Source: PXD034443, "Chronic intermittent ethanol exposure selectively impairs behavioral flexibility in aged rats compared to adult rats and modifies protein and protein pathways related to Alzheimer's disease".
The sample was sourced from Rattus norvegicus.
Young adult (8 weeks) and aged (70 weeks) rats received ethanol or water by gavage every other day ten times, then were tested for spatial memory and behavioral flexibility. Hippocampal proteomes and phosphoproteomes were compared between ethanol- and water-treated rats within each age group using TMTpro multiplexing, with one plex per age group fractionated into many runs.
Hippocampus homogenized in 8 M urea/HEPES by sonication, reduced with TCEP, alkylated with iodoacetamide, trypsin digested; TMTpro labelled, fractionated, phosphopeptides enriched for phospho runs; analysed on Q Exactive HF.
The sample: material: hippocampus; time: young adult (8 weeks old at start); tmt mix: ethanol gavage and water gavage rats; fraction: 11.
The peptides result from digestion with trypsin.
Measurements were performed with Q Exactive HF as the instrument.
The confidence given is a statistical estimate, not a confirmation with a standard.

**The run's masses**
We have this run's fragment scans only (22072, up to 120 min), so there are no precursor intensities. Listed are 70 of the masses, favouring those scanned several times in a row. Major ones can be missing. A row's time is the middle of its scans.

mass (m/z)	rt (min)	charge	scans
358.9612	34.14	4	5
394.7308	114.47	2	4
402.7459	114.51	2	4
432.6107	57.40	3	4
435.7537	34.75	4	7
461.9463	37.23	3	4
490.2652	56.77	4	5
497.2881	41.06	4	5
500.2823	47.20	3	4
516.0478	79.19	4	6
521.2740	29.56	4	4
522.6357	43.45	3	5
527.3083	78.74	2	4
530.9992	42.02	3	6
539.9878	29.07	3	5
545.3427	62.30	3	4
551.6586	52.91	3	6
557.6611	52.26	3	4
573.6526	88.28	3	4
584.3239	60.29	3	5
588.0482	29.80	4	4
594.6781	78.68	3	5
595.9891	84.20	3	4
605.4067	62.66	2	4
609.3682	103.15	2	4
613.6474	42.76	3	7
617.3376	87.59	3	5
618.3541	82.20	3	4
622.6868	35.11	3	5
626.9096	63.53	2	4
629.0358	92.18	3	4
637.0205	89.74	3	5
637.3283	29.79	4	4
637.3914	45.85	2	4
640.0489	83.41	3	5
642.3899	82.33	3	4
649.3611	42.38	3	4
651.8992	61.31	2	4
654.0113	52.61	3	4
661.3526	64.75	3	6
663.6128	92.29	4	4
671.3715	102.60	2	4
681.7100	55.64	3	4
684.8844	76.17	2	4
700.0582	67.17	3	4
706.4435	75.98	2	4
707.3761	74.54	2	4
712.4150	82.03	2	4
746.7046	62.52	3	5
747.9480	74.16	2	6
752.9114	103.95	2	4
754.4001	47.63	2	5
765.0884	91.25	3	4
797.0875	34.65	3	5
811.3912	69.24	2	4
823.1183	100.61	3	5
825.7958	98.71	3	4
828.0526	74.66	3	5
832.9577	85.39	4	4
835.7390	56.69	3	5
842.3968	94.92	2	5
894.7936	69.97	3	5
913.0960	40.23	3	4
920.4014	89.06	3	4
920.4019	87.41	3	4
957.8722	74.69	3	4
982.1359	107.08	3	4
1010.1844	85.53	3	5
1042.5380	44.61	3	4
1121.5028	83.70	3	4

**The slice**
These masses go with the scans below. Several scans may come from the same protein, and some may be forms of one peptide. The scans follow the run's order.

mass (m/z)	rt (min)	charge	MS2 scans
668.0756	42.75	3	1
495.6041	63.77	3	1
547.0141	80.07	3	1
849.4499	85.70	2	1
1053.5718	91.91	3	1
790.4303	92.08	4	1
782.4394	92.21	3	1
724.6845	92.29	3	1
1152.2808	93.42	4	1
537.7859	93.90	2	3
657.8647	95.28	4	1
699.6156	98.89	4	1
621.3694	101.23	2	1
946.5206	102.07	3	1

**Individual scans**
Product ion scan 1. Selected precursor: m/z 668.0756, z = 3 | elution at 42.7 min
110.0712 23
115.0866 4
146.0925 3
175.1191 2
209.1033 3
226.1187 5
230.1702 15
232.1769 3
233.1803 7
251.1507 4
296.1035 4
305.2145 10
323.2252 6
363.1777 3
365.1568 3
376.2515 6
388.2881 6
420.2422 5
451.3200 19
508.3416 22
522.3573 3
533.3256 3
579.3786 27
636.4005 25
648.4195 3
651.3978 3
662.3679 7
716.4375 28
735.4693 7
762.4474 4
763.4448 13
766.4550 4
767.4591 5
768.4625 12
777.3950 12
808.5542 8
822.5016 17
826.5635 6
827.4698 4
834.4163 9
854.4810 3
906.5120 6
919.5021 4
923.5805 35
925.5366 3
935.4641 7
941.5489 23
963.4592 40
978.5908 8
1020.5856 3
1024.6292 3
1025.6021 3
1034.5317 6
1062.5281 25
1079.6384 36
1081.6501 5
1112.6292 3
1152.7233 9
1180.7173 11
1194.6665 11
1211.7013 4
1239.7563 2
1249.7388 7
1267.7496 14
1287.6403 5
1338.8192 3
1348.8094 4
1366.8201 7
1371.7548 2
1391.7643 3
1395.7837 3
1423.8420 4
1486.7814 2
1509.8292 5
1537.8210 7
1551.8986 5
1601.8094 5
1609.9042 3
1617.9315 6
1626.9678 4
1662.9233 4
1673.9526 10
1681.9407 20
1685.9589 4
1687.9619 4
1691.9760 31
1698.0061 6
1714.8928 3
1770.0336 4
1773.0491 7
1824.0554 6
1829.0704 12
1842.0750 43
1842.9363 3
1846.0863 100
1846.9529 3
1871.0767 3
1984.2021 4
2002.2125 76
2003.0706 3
Peak labels:
* 451.3200 = y1
* 579.3786 = y2
* 636.4005 = y3
* 735.4693 = y4
* 822.5016 = y5
* 978.5908 = y7
* 1079.6384 = y8
* 1194.6665 = y9
* 1626.9678 = y10
* 376.2515 = b1
* 808.5542 = b2
* 923.5805 = b3
* 1024.6292 = b4
* 1081.6501 = b5
* 1180.7173 = b6
* 1267.7496 = b7
* 1366.8201 = b8
* 1423.8420 = b9
* 1551.8986 = b10
* 1249.7388 = b7-H2O
* 1348.8094 = b8-H2O
* 1152.7233 = a6
* 1239.7563 = a7
* 1338.8192 = a8
* 2002.2125 = p
* 305.2145 = cleaved tag
Rank 1: [TMTpro]-AK[TMTpro]N[Deamidated]TGVSVGQK[TMTpro] [99%]
Source protein: Opioid-binding protein/cell adhesion molecule (Opcml, P32736)

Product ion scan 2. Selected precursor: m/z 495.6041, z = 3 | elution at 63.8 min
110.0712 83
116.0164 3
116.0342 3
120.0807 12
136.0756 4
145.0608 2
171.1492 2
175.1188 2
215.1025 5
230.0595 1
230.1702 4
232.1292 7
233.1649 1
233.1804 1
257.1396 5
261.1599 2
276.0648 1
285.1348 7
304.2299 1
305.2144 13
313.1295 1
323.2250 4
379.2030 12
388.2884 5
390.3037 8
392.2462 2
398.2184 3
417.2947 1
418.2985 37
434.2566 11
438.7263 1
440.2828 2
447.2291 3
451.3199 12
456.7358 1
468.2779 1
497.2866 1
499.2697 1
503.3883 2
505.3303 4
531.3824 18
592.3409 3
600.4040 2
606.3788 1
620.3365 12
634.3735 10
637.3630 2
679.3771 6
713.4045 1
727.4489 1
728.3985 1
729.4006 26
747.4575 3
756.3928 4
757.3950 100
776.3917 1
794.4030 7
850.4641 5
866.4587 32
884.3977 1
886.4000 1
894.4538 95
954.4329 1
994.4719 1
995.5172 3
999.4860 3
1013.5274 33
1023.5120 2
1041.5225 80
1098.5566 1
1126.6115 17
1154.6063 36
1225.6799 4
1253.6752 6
Peak labels:
* 232.1292 = y2
* 434.2566 = b1
* 620.3365 = b2
* 757.3950 = b3
* 379.2030 = b3 2+
* 894.4538 = b4
* 1041.5225 = b5
* 1154.6063 = b6
* 1253.6752 = b7
* 116.0342 = y1-NH3
* 215.1025 = y2-NH3
* 438.7263 = b4-H2O 2+
* 1023.5120 = b5-H2O
* 592.3409 = a2
* 729.4006 = a3
* 866.4587 = a4
* 1013.5274 = a5
* 1126.6115 = a6
* 1225.6799 = a7
* 233.1649 = int. FL-CO
* 257.1396 = int. HF-CO
* 261.1599 = int. FL
* 285.1348 = int. HF
* 398.2184 = int. HFL
* 497.2866 = int. HFLV
* 110.0712 = imm H
* 120.0807 = imm F
* 305.2144 = cleaved tag
Rank 1: [TMTpro]-EWHHFLVVN [99%]
Source protein: Phosphatidylethanolamine-binding protein 1 (Pebp1, P31044)

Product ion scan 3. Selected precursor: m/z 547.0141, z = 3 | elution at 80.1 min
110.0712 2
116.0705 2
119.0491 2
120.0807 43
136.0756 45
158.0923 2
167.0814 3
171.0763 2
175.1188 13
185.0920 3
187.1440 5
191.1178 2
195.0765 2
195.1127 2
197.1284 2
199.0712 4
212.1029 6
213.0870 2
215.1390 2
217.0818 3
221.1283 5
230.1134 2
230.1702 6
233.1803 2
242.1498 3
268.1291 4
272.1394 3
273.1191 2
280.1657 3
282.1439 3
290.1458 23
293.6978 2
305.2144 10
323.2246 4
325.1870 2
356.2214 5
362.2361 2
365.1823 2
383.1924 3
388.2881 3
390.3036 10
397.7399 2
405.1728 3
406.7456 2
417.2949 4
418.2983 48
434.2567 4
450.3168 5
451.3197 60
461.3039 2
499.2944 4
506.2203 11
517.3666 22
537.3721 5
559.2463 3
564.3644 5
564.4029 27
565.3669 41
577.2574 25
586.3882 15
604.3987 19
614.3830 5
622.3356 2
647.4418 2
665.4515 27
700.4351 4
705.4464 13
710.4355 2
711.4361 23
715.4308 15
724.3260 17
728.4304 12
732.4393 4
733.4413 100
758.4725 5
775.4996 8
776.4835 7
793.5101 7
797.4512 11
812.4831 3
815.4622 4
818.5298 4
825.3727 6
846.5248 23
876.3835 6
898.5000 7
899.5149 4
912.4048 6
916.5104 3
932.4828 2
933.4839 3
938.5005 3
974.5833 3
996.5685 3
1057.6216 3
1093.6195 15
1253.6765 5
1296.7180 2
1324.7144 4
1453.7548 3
Peak labels:
* 451.3197 = y1
* 564.4029 = y2
* 665.4515 = y3
* 793.5101 = y4
* 418.2983 = b1
* 517.3666 = b2
* 604.3987 = b3
* 733.4413 = b4
* 846.5248 = b5
* 974.5833 = b6
* 647.4418 = y3-H2O
* 775.4996 = y4-H2O
* 776.4835 = y4-NH3
* 586.3882 = b3-H2O
* 715.4308 = b4-H2O
* 1057.6216 = b7-H2O
* 390.3036 = a1
* 705.4464 = a4
* 818.5298 = a5
* 187.1440 = int. TL-CO
* 197.1284 = int. TL-H2O
* 199.0712 = int. SE-H2O
* 212.1029 = int. QT-H2O
* 215.1390 = int. TL
* 217.0818 = int. SE
* 230.1134 = int. QT
* 242.1498 = int. IQ
* 305.2144 = cleaved tag
Rank 1: [TMTpro]-LVSEIQTLK[TMTpro] [99%]
Source protein: Tax1-binding protein 1 homolog (Tax1bp1, Q66HA4)

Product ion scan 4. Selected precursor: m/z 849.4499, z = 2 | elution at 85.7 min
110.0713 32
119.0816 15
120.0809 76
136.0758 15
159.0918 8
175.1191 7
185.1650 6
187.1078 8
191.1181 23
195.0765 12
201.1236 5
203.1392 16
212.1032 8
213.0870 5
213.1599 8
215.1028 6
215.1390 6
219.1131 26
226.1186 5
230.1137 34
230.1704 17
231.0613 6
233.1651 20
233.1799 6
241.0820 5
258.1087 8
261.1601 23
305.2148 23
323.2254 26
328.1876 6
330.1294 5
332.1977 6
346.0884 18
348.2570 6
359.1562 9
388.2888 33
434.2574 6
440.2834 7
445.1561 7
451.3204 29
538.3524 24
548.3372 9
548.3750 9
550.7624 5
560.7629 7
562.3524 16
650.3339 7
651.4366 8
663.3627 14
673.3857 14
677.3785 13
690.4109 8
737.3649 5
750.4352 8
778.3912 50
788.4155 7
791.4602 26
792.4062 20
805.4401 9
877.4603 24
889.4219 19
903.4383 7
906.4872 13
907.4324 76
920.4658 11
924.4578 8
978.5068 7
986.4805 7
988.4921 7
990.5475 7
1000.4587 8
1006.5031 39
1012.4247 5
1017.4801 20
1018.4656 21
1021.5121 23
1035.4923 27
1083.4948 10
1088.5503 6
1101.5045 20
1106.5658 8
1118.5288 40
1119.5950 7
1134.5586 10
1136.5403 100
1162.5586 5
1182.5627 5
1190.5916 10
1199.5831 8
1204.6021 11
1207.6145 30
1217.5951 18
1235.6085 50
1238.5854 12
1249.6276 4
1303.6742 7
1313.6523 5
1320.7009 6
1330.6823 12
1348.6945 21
Peak labels:
* 203.1392 = y2
* 907.4324 = y8
* 230.1137 = b2
* 359.1562 = b3
* 791.4602 = b4
* 906.4872 = b5
* 1021.5121 = b6
* 1136.5403 = b7
* 1235.6085 = b8
* 1348.6945 = b9
* 332.1977 = y3-H2O
* 212.1032 = b2-H2O
* 213.0870 = b2-NH3
* 1118.5288 = b7-H2O
* 1217.5951 = b8-H2O
* 1330.6823 = b9-H2O
* 1207.6145 = a8
* 1320.7009 = a9
* 328.1876 = int. DVL
* 330.1294 = int. DDV
* 346.0884 = int. DDD
* 445.1561 = int. DDDV
* 663.3627 = int. K[TMTpro]DD
* 677.3785 = int. EK[TMTpro]D
* 690.4109 = int. QEK[TMTpro]
* 778.3912 = int. K[TMTpro]DDD
* 792.4062 = int. EK[TMTpro]DD
* 805.4401 = int. QEK[TMTpro]D
* 120.0809 = imm F
* 305.2148 = cleaved tag
Rank 1: TQEK[TMTpro]DDDVLFAL [99%]
Source protein: Target of myb1 homolog (Chicken) (Tom1, Q5XI21)

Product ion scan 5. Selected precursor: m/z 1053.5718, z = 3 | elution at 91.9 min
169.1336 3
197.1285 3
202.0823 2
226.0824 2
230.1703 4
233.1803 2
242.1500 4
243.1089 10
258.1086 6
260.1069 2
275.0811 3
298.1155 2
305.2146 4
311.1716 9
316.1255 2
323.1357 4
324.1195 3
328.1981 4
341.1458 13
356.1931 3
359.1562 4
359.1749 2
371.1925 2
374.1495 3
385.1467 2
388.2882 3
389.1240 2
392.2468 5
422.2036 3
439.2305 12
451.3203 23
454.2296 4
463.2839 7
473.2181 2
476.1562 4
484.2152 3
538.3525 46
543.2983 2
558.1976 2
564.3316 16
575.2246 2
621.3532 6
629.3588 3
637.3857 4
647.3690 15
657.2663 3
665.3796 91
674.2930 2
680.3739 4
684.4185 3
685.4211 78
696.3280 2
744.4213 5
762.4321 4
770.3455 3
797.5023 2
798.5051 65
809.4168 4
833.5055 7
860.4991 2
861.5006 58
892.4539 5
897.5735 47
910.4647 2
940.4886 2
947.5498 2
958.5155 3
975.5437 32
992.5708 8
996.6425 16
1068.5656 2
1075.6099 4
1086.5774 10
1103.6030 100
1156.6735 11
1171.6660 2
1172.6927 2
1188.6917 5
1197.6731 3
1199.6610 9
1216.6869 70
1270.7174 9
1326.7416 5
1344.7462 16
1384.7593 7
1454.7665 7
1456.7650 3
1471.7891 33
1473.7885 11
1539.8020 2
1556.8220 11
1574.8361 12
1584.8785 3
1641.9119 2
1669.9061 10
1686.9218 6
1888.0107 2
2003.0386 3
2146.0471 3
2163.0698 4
Peak labels:
* 451.3203 = y1
* 538.3525 = y2
* 685.4211 = y3
* 798.5051 = y4
* 897.5735 = y5
* 996.6425 = y6
* 1156.6735 = y7
* 1270.7174 = y8
* 1384.7593 = y9
* 1471.7891 = y10
* 1584.8785 = y11
* 392.2468 = b1
* 463.2839 = b2
* 564.3316 = b3
* 665.3796 = b4
* 762.4321 = b5
* 861.5006 = b6
* 975.5437 = b7
* 1103.6030 = b8
* 1216.6869 = b9
* 1344.7462 = b10
* 1473.7885 = b11
* 1574.8361 = b12
* 2003.0386 = b16
* 2163.0698 = b17
* 1454.7665 = y10-NH3
* 647.3690 = b4-H2O
* 744.4213 = b5-H2O
* 958.5155 = b7-NH3
* 1086.5774 = b8-NH3
* 1199.6610 = b9-NH3
* 1326.7416 = b10-H2O
* 1456.7650 = b11-NH3
* 1556.8220 = b12-H2O
* 1669.9061 = b13-H2O
* 2146.0471 = b17-NH3
* 637.3857 = a4
* 833.5055 = a6
* 947.5498 = a7
* 1075.6099 = a8
* 1188.6917 = a9
* 169.1336 = int. PV-CO
* 197.1285 = int. PV
* 202.0823 = int. SN
* 242.1500 = int. QI
* 243.1089 = int. NQ
* 258.1086 = int. QE
* 260.1069 = int. C[Carbamidomethyl]V
* 275.0811 = int. NC[Carbamidomethyl]
* 298.1155 = int. SNN-H2O
* 311.1716 = int. PVN
* 316.1255 = int. SNN
* 341.1458 = int. QET-H2O
* 356.1931 = int. NQI
* 359.1562 = int. QET
* 359.1749 = int. C[Carbamidomethyl]VV
* 371.1925 = int. IQE
* 374.1495 = int. NC[Carbamidomethyl]V
* 389.1240 = int. NNC[Carbamidomethyl]
* 439.2305 = int. PVNQ
* 473.2181 = int. NC[Carbamidomethyl]VV
* 476.1562 = int. SNNC[Carbamidomethyl]
* 680.3739 = int. PVNQIQ
* 305.2146 = cleaved tag
Rank 1: [TMTpro]-SATTPVNQIQETISNNC[Carbamidomethyl]VVIFSK[TMTpro] [99%]
Source protein: Glutaredoxin-2, mitochondrial (Glrx2, Q6AXW1)

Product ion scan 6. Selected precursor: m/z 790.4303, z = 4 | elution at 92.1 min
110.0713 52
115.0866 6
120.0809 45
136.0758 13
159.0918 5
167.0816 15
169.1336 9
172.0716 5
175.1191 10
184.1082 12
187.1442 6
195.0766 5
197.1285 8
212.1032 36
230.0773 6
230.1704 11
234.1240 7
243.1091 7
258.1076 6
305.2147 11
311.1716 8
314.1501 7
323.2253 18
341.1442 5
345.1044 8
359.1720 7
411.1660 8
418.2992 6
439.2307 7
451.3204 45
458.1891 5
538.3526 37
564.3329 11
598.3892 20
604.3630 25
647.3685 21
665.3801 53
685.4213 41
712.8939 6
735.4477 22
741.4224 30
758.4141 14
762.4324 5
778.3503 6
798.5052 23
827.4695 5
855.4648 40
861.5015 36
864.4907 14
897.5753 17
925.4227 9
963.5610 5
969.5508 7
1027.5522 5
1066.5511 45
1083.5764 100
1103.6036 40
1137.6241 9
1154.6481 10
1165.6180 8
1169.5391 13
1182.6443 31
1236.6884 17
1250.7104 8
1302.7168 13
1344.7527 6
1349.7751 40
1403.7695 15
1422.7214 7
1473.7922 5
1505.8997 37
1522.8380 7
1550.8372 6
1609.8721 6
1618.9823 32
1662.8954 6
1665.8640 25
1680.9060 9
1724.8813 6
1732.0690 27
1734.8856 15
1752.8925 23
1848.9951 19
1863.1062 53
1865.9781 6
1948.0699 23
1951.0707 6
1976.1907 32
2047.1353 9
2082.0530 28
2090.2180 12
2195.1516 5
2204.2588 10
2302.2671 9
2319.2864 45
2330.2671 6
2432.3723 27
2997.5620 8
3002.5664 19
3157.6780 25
Same neutral mass as scan 5, at another charge and at about the same time. Recurring here: scan 5's b8, b10, b11, y1, y2, y3, y4 and y5.
Peak labels:
* 451.3204 = y1
* 538.3526 = y2
* 685.4213 = y3
* 798.5052 = y4
* 897.5753 = y5
* 564.3329 = b3
* 665.3801 = b4
* 762.4324 = b5
* 861.5015 = b6
* 1103.6036 = b8
* 1344.7527 = b10
* 1473.7922 = b11
* 1083.5764 = y16-H2O 2+
* 647.3685 = b4-H2O
* 311.1716 = int. PVN
* 439.2307 = int. PVNQ
* 120.0809 = imm F
* 305.2147 = cleaved tag
Rank 1: [TMTpro]-SATTPVNQIQETISNNC[Carbamidomethyl]VVIFSK[TMTpro] [99%]
Source protein: Glutaredoxin-2, mitochondrial (Glrx2, Q6AXW1)

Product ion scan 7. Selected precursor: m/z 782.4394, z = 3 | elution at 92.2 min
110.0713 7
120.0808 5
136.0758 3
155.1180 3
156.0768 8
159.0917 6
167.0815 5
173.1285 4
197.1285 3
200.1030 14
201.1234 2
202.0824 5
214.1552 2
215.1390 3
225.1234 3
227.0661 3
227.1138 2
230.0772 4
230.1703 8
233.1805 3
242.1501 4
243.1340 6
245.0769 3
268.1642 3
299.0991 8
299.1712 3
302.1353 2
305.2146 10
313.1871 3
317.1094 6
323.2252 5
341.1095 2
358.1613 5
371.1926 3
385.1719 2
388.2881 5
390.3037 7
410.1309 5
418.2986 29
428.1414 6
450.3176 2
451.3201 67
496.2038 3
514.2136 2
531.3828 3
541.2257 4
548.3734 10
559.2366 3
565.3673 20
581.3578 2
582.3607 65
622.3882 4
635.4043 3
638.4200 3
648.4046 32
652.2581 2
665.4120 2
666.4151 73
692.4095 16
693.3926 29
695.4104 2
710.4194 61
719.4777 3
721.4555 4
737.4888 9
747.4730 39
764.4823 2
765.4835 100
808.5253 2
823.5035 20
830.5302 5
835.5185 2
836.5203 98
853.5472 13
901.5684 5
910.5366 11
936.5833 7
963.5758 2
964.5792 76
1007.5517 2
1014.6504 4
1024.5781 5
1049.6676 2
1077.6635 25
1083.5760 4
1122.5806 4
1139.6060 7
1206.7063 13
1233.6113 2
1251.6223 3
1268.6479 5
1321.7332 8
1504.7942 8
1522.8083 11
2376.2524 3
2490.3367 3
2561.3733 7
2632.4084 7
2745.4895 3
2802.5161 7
Peak labels:
* 451.3201 = y1
* 582.3607 = y2
* 710.4194 = y3
* 823.5035 = y4
* 910.5366 = y5
* 1024.5781 = y6
* 1139.6060 = y7
* 1268.6479 = y8
* 418.2986 = b1
* 565.3673 = b2
* 666.4151 = b3
* 765.4835 = b4
* 836.5203 = b5
* 964.5792 = b6
* 1077.6635 = b7
* 1206.7063 = b8
* 1321.7332 = b9
* 1522.8083 = b11
* 692.4095 = y3-H2O
* 693.3926 = y3-NH3
* 1007.5517 = y6-NH3
* 1122.5806 = y7-NH3
* 1251.6223 = y8-NH3
* 648.4046 = b3-H2O
* 747.4730 = b4-H2O
* 1504.7942 = b11-H2O
* 390.3037 = a1
* 638.4200 = a3
* 737.4888 = a4
* 808.5253 = a5
* 936.5833 = a6
* 1049.6676 = a7
* 173.1285 = int. TV-CO
* 200.1030 = int. AQ
* 201.1234 = int. TV
* 202.0824 = int. NS
* 214.1552 = int. QL-CO
* 215.1390 = int. LE-CO
* 225.1234 = int. LE-H2O
* 227.0661 = int. ED-H2O
* 230.0772 = int. DN
* 242.1501 = int. QL
* 243.1340 = int. LE
* 245.0769 = int. ED
* 299.0991 = int. DNS-H2O
* 299.1712 = int. VAQ
* 313.1871 = int. AQL
* 317.1094 = int. DNS
* 358.1613 = int. LED
* 371.1926 = int. QLE
* 120.0808 = imm F
* 305.2146 = cleaved tag
Rank 1: [TMTpro]-IFTVAQLEDNSIQMK[TMTpro] [99%]
Source protein: RCG27287, isoform CRA_a (Slc12a6, A6HP46)

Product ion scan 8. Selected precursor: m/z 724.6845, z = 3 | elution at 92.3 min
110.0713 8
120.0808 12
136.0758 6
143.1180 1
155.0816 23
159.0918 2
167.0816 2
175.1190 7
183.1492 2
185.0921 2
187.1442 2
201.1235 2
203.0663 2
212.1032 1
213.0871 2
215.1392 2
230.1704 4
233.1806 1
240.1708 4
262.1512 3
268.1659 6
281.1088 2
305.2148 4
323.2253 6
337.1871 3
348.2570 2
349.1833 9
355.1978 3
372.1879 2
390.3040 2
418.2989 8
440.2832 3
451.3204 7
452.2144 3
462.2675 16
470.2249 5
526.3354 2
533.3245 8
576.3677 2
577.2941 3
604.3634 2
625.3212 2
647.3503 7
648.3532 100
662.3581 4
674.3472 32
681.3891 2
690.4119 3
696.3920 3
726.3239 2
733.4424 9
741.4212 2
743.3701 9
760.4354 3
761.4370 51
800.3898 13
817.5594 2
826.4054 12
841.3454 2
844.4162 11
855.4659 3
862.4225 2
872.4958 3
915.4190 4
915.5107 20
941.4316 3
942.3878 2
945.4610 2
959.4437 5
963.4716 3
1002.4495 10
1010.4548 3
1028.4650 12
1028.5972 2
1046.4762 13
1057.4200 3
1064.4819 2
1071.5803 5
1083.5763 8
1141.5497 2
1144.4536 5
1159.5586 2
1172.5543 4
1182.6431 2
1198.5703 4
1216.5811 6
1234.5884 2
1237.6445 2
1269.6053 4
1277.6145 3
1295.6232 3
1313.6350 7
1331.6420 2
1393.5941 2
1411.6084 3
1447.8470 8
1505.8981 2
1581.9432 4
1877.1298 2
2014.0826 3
Peak labels:
* 175.1190 = y1
* 262.1512 = y2
* 349.1833 = y3
* 462.2675 = y4
* 577.2941 = y5
* 674.3472 = y6
* 841.3454 = y7
* 942.3878 = y8
* 1057.4200 = y9
* 1144.4536 = y10
* 1411.6084 = y13
* 418.2989 = b1
* 533.3245 = b2
* 648.3532 = b3
* 761.4370 = b4
* 915.5107 = b6
* 1028.5972 = b7
* 743.3701 = y7-H3PO4
* 372.1879 = y7-H3PO4 2+
* 844.4162 = y8-H3PO4
* 959.4437 = y9-H3PO4
* 1046.4762 = y10-H3PO4
* 1159.5586 = y11-H3PO4
* 1216.5811 = y12-H3PO4
* 1313.6350 = y13-H3PO4
* 1393.5941 = y13-H2O
* 390.3040 = a1
* 733.4424 = a4
* 155.0816 = int. PG
* 185.0921 = int. PD-CO
* 201.1235 = int. LS
* 203.0663 = int. SD
* 213.0871 = int. PD
* 268.1659 = int. IPG
* 355.1978 = int. PGLS
* 470.2249 = int. PGLSD
* 305.2148 = cleaved tag
Rank 1: [TMTpro]-IDDIPGLSDTS[Phospho]PDLSSR [99%]
Source protein: RCG27287, isoform CRA_a (Slc12a6, A6HP46)

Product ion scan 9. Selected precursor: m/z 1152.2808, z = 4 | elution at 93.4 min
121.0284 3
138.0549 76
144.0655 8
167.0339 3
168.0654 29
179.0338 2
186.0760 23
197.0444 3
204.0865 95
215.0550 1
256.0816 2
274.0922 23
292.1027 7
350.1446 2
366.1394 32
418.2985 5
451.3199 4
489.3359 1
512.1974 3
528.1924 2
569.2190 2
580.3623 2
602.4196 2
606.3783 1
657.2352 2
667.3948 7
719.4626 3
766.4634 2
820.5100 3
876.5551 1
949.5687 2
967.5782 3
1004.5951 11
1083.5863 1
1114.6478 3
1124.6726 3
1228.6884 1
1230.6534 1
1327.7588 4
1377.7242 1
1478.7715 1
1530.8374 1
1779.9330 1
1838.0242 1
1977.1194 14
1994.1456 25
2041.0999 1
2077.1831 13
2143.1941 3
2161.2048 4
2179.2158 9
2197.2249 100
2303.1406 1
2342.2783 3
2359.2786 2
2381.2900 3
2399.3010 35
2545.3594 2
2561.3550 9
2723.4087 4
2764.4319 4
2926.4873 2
Peak labels:
* 451.3199 = y1
* 580.3623 = y2
* 667.3948 = y3
* 766.4634 = y4
* 418.2985 = b1
* 606.3783 = b3
* 719.4626 = b4
* 820.5100 = b5
* 967.5782 = b6
* 1114.6478 = b7
* 1228.6884 = b8
* 1327.7588 = b9
* 949.5687 = b6-H2O
* 138.0549 = HexNAc fragment oxonium
* 144.0655 = HexNAc fragment oxonium
* 168.0654 = HexNAc-2H2O oxonium
* 186.0760 = HexNAc-H2O oxonium
* 204.0865 = HexNAc oxonium
* 274.0922 = NeuAc-H2O oxonium
* 292.1027 = NeuAc oxonium
* 366.1394 = HexHexNAc oxonium
* 512.1974 = HexHexNAcFuc oxonium
* 528.1924 = Hex2HexNAc oxonium
* 657.2352 = HexHexNAcNeuAc oxonium
* 1994.1456 = Y0
* 2197.2249 = Y1
Rank 1: [TMTpro]-ISTLTFFNVSEK[TMTpro], glycosylated (about 2612 Da of glycan, composition uncertain) [90%]
Source protein: Opioid-binding protein/cell adhesion molecule (Opcml, P32736)

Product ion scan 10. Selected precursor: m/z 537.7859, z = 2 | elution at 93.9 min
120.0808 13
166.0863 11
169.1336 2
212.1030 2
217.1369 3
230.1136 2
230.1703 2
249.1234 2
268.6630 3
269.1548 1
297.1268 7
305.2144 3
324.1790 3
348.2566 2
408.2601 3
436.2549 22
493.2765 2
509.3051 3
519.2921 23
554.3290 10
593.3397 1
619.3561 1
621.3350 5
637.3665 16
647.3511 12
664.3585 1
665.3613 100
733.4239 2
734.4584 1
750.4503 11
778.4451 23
Peak labels:
* 297.1268 = y2
* 436.2549 = b1
* 665.3613 = b4
* 778.4451 = b5
* 647.3511 = b4-H2O
* 408.2601 = a1
* 637.3665 = a4
* 750.4503 = a5
* 212.1030 = int. AAS-H2O
* 230.1136 = int. AAS
* 120.0808 = imm F
* 305.2144 = cleaved tag
Rank 1: [TMTpro]-MAASIFM [70%]
Source protein: Large ribosomal subunit protein bL35m (Mrpl35, A6IA89), if the peptide is right

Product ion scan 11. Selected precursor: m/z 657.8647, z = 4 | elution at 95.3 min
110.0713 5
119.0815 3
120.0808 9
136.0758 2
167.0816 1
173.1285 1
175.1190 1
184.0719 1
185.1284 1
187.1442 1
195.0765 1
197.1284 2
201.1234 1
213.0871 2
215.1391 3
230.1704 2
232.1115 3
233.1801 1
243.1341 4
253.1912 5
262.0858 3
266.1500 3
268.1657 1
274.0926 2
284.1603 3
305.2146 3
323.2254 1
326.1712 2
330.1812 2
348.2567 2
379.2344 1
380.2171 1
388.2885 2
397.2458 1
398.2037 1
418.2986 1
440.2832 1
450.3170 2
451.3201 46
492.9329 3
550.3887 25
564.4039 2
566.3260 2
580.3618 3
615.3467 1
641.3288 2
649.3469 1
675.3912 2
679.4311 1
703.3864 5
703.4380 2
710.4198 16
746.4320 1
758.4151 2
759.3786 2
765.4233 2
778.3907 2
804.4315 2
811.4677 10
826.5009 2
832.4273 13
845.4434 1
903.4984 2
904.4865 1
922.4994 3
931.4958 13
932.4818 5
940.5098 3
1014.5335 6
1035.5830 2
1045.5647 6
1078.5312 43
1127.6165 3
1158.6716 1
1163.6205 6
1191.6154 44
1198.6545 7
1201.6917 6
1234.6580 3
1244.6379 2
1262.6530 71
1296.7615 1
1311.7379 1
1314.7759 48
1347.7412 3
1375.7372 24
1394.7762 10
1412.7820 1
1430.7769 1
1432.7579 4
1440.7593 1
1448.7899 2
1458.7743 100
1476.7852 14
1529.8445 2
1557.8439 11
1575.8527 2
Peak labels:
* 451.3201 = y1
* 550.3887 = y2
* 710.4198 = y3
* 811.4677 = y4
* 940.5098 = y5
* 566.3260 = b2
* 703.3864 = b3
* 832.4273 = b4
* 931.4958 = b5
* 1078.5312 = b6
* 1191.6154 = b7
* 1262.6530 = b8
* 1375.7372 = b9
* 1476.7852 = b10
* 1575.8527 = b11
* 922.4994 = y5-H2O
* 1035.5830 = y6-H2O
* 1014.5335 = b6-CH4SO
* 1127.6165 = b7-CH4SO
* 1198.6545 = b8-CH4SO
* 1244.6379 = b8-H2O
* 1311.7379 = b9-CH4SO
* 1412.7820 = b10-CH4SO
* 1458.7743 = b10-H2O
* 1557.8439 = b11-H2O
* 675.3912 = a3
* 804.4315 = a4
* 903.4984 = a5
* 1163.6205 = a7
* 1234.6580 = a8
* 1347.7412 = a9
* 1448.7899 = a10
* 173.1285 = int. TV-CO
* 185.1284 = int. LA
* 187.1442 = int. LT-CO
* 197.1284 = int. LT-H2O
* 201.1234 = int. TV
* 215.1391 = int. LT
* 243.1341 = int. LE
* 262.0858 = int. TC[Carbamidomethyl]
* 110.0713 = imm H
* 120.0808 = imm F
* 305.2146 = cleaved tag
Rank 1: [TMTpro]-NFHEVM[Oxidation]LALTVLETC[Carbamidomethyl]VK[TMTpro] [99%]
Source protein: Target of myb1 homolog (Chicken) (Tom1, Q5XI21)

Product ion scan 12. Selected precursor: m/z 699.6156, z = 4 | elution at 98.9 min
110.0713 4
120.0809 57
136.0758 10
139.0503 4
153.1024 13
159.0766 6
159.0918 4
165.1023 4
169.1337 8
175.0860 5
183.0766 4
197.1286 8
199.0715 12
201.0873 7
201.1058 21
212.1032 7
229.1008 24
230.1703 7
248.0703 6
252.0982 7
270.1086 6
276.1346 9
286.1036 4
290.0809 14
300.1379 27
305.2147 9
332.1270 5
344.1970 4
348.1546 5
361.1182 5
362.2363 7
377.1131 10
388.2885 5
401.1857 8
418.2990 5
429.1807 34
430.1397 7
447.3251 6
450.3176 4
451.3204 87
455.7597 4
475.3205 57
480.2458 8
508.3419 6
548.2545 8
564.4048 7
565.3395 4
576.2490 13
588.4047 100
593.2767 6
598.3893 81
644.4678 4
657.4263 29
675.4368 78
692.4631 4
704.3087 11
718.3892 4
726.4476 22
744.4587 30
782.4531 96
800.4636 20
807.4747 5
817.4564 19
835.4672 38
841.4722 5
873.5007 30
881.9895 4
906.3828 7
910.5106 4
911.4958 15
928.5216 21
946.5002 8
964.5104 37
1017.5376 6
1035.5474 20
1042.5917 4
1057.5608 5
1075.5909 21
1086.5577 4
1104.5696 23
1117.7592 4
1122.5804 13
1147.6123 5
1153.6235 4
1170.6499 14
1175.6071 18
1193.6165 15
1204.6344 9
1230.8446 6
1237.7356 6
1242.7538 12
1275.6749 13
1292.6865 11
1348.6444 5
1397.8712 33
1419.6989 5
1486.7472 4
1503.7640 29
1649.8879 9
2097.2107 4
Peak labels:
* 451.3204 = y1
* 598.3893 = y2
* 800.4636 = y3
* 928.5216 = y4
* 1075.5909 = y5
* 1204.6344 = y6
* 1275.6749 = y7
* 1503.7640 = y9
* 362.2363 = b1
* 475.3205 = b2
* 588.4047 = b3
* 675.4368 = b4
* 835.4672 = b5
* 964.5104 = b6
* 1035.5474 = b7
* 1122.5804 = b8
* 1193.6165 = b9
* 1292.6865 = b10
* 782.4531 = y3-H2O
* 910.5106 = y4-H2O
* 911.4958 = y4-NH3
* 1486.7472 = y9-NH3
* 657.4263 = b4-H2O
* 817.4564 = b5-H2O
* 946.5002 = b6-H2O
* 1017.5376 = b7-H2O
* 1104.5696 = b8-H2O
* 1175.6071 = b9-H2O
* 447.3251 = a2
* 807.4747 = a5
* 159.0766 = int. AS
* 169.1337 = int. VP-CO
* 183.0766 = int. EA-H2O
* 197.1286 = int. VP
* 201.0873 = int. EA
* 201.1058 = int. PM-CO
* 229.1008 = int. PM
* 248.0703 = int. SC[Carbamidomethyl]
* 276.1346 = int. FQ
* 290.0809 = int. C[Carbamidomethyl]E
* 300.1379 = int. PMA
* 332.1270 = int. MAE
* 348.1546 = int. AEF
* 361.1182 = int. C[Carbamidomethyl]EA
* 377.1131 = int. SC[Carbamidomethyl]E
* 429.1807 = int. PMAE
* 576.2490 = int. PMAEF
* 704.3087 = int. PMAEFQ
* 120.0809 = imm F
* 159.0918 = imm W
* 305.2147 = cleaved tag
Rank 1: [TMTpro]-GILSC[Carbamidomethyl]EASAVPMAEFQW[Oxidation]FK[TMTpro] [99%]
Source protein: Opioid-binding protein/cell adhesion molecule (Opcml, P32736)

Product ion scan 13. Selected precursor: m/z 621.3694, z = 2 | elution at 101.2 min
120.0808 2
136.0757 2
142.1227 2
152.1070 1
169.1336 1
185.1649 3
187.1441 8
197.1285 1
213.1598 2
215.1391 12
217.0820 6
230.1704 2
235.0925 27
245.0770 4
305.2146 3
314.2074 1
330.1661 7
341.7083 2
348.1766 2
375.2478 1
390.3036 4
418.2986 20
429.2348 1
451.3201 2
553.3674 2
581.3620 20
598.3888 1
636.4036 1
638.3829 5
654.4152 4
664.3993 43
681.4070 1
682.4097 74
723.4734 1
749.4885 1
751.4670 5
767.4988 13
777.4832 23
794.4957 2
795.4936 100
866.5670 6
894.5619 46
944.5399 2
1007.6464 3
Peak labels:
* 235.0925 = y2
* 348.1766 = y3
* 418.2986 = b1
* 581.3620 = b2
* 682.4097 = b3
* 795.4936 = b4
* 894.5619 = b5
* 1007.6464 = b6
* 217.0820 = y2-H2O
* 330.1661 = y3-H2O
* 429.2348 = y4-H2O
* 664.3993 = b3-H2O
* 777.4832 = b4-H2O
* 390.3036 = a1
* 553.3674 = a2
* 654.4152 = a3
* 767.4988 = a4
* 866.5670 = a5
* 185.1649 = int. LV-CO
* 187.1441 = int. TL-CO
* 197.1285 = int. TL-H2O
* 213.1598 = int. LV
* 215.1391 = int. TL
* 314.2074 = int. TLV
* 136.0757 = imm Y
* 305.2146 = cleaved tag
Rank 1: [TMTpro]-LYTLVLTD [95%]
Source protein: Phosphatidylethanolamine-binding protein 1 (Pebp1, P31044) (or a close relative)

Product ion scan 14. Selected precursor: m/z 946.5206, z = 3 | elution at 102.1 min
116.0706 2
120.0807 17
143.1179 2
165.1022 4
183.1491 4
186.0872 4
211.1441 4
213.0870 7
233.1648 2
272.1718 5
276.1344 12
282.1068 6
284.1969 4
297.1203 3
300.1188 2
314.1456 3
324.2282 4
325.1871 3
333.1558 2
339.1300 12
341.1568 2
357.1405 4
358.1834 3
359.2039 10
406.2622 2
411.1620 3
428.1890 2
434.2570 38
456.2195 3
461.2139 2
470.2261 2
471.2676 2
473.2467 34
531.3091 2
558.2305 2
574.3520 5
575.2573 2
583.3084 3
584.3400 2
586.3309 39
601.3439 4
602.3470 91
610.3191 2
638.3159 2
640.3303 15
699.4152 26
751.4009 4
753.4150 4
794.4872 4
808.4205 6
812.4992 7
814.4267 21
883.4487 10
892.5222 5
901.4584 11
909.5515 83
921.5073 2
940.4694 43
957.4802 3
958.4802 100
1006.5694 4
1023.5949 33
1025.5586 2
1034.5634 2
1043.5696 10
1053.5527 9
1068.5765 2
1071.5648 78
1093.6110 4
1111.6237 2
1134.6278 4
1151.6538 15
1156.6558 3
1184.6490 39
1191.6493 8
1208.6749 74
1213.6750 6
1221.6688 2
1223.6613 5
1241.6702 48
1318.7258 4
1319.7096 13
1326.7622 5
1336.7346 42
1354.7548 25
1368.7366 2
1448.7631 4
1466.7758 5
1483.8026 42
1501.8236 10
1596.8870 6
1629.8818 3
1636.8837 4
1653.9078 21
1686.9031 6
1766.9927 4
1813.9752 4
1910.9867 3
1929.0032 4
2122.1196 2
Peak labels:
* 116.0706 = y1
* 272.1718 = y2
* 359.2039 = y3
* 473.2467 = y4
* 586.3309 = y5
* 699.4152 = y6
* 812.4992 = y7
* 909.5515 = y8
* 1023.5949 = y9
* 1151.6538 = y10
* 1208.6749 = y11
* 1336.7346 = y12
* 1483.8026 = y13
* 1596.8870 = y14
* 1653.9078 = y15
* 1766.9927 = y16
* 434.2570 = b1
* 531.3091 = b2
* 602.3470 = b3
* 814.4267 = b5
* 901.4584 = b6
* 958.4802 = b7
* 1071.5648 = b8
* 1184.6490 = b9
* 1241.6702 = b10
* 1354.7548 = b11
* 1501.8236 = b12
* 1629.8818 = b13
* 1686.9031 = b14
* 1929.0032 = b16
* 456.2195 = y4-NH3
* 794.4872 = y7-H2O
* 892.5222 = y8-NH3
* 1006.5694 = y9-NH3
* 1134.6278 = y10-NH3
* 1191.6493 = y11-NH3
* 1318.7258 = y12-H2O
* 1319.7096 = y12-NH3
* 1466.7758 = y13-NH3
* 1636.8837 = y15-NH3
* 584.3400 = b3-H2O
* 883.4487 = b6-H2O
* 940.4694 = b7-H2O
* 1053.5527 = b8-H2O
* 1223.6613 = b10-H2O
* 1910.9867 = b16-H2O
* 2122.1196 = b18-NH3
* 406.2622 = a1
* 574.3520 = a3
* 1043.5696 = a8
* 1156.6558 = a9
* 1213.6750 = a10
* 1326.7622 = a11
* 183.1491 = int. PL-CO
* 186.0872 = int. QG
* 211.1441 = int. PL
* 213.0870 = int. PD
* 276.1344 = int. FQ
* 282.1068 = int. PDS-H2O
* 284.1969 = int. GLL
* 300.1188 = int. PDS
* 314.1456 = int. QGQ
* 324.2282 = int. PLL
* 325.1871 = int. NPL
* 333.1558 = int. FQG
* 357.1405 = int. PDSG
* 358.1834 = int. NSR
* 428.1890 = int. QGQN
* 461.2139 = int. FQGQ
* 470.2261 = int. PDSGL
* 471.2676 = int. LNSR
* 583.3084 = int. PDSGLL
* 120.0807 = imm F
Rank 1: [TMTpro]-EPAPDSGLLGLFQGQNPLLLNSRP [99%]
Source protein: RCG22622 (Isoc2a, A6KNQ0)

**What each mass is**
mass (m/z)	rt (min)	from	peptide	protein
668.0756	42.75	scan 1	[TMTpro]-AK[TMTpro]N[Deamidated]TGVSVGQK[TMTpro]	Opcml
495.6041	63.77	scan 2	[TMTpro]-EWHHFLVVN	Pebp1
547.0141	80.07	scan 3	[TMTpro]-LVSEIQTLK[TMTpro]	Tax1bp1
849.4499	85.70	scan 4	TQEK[TMTpro]DDDVLFAL	Tom1
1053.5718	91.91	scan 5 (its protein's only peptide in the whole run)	[TMTpro]-SATTPVNQIQETISNNC[Carbamidomethyl]VVIFSK[TMTpro]	Glrx2 (rests on one peptide)
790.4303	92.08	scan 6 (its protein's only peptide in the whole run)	[TMTpro]-SATTPVNQIQETISNNC[Carbamidomethyl]VVIFSK[TMTpro]	Glrx2 (rests on one peptide)
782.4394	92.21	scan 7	[TMTpro]-IFTVAQLEDNSIQMK[TMTpro]	Slc12a6
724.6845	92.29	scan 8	[TMTpro]-IDDIPGLSDTS[Phospho]PDLSSR	Slc12a6
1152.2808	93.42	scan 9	[TMTpro]-ISTLTFFNVSEK[TMTpro] with an N-glycan of about 2612 Da, composition not settled	Opcml
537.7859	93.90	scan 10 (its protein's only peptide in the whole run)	[TMTpro]-MAASIFM (uncertain)	Mrpl35, if the peptide is right (rests on one peptide)
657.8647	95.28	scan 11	[TMTpro]-NFHEVM[Oxidation]LALTVLETC[Carbamidomethyl]VK[TMTpro]	Tom1
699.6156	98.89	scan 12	[TMTpro]-GILSC[Carbamidomethyl]EASAVPMAEFQW[Oxidation]FK[TMTpro]	Opcml
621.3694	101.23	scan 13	[TMTpro]-LYTLVLTD	Pebp1 (or a close relative)
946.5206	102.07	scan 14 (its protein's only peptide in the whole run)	[TMTpro]-EPAPDSGLLGLFQGQNPLLLNSRP	Isoc2a (rests on one peptide)

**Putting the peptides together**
- Scans 1, 9 and 12: 3 peptides of Opioid-binding protein/cell adhesion molecule (Opcml, P32736). These scans cover residues 229-258 and 278-289 of its 345 residues.
- Scans 2 and 13: 2 peptides of Phosphatidylethanolamine-binding protein 1 (Pebp1, P31044). These scans cover residues 63-70 and 83-91 of its 187 residues. 1 of the peptides could also come from a close relative.
- Scans 4 and 11: 2 peptides of Target of myb1 homolog (Chicken) (Tom1, Q5XI21). These scans cover residues 63-79 and 481-492 of its 492 residues.
- Scans 7 and 8: 2 peptides of RCG27287, isoform CRA_a (Slc12a6, A6HP46). These scans cover residues 22-38 and 943-957 of its 1150 residues.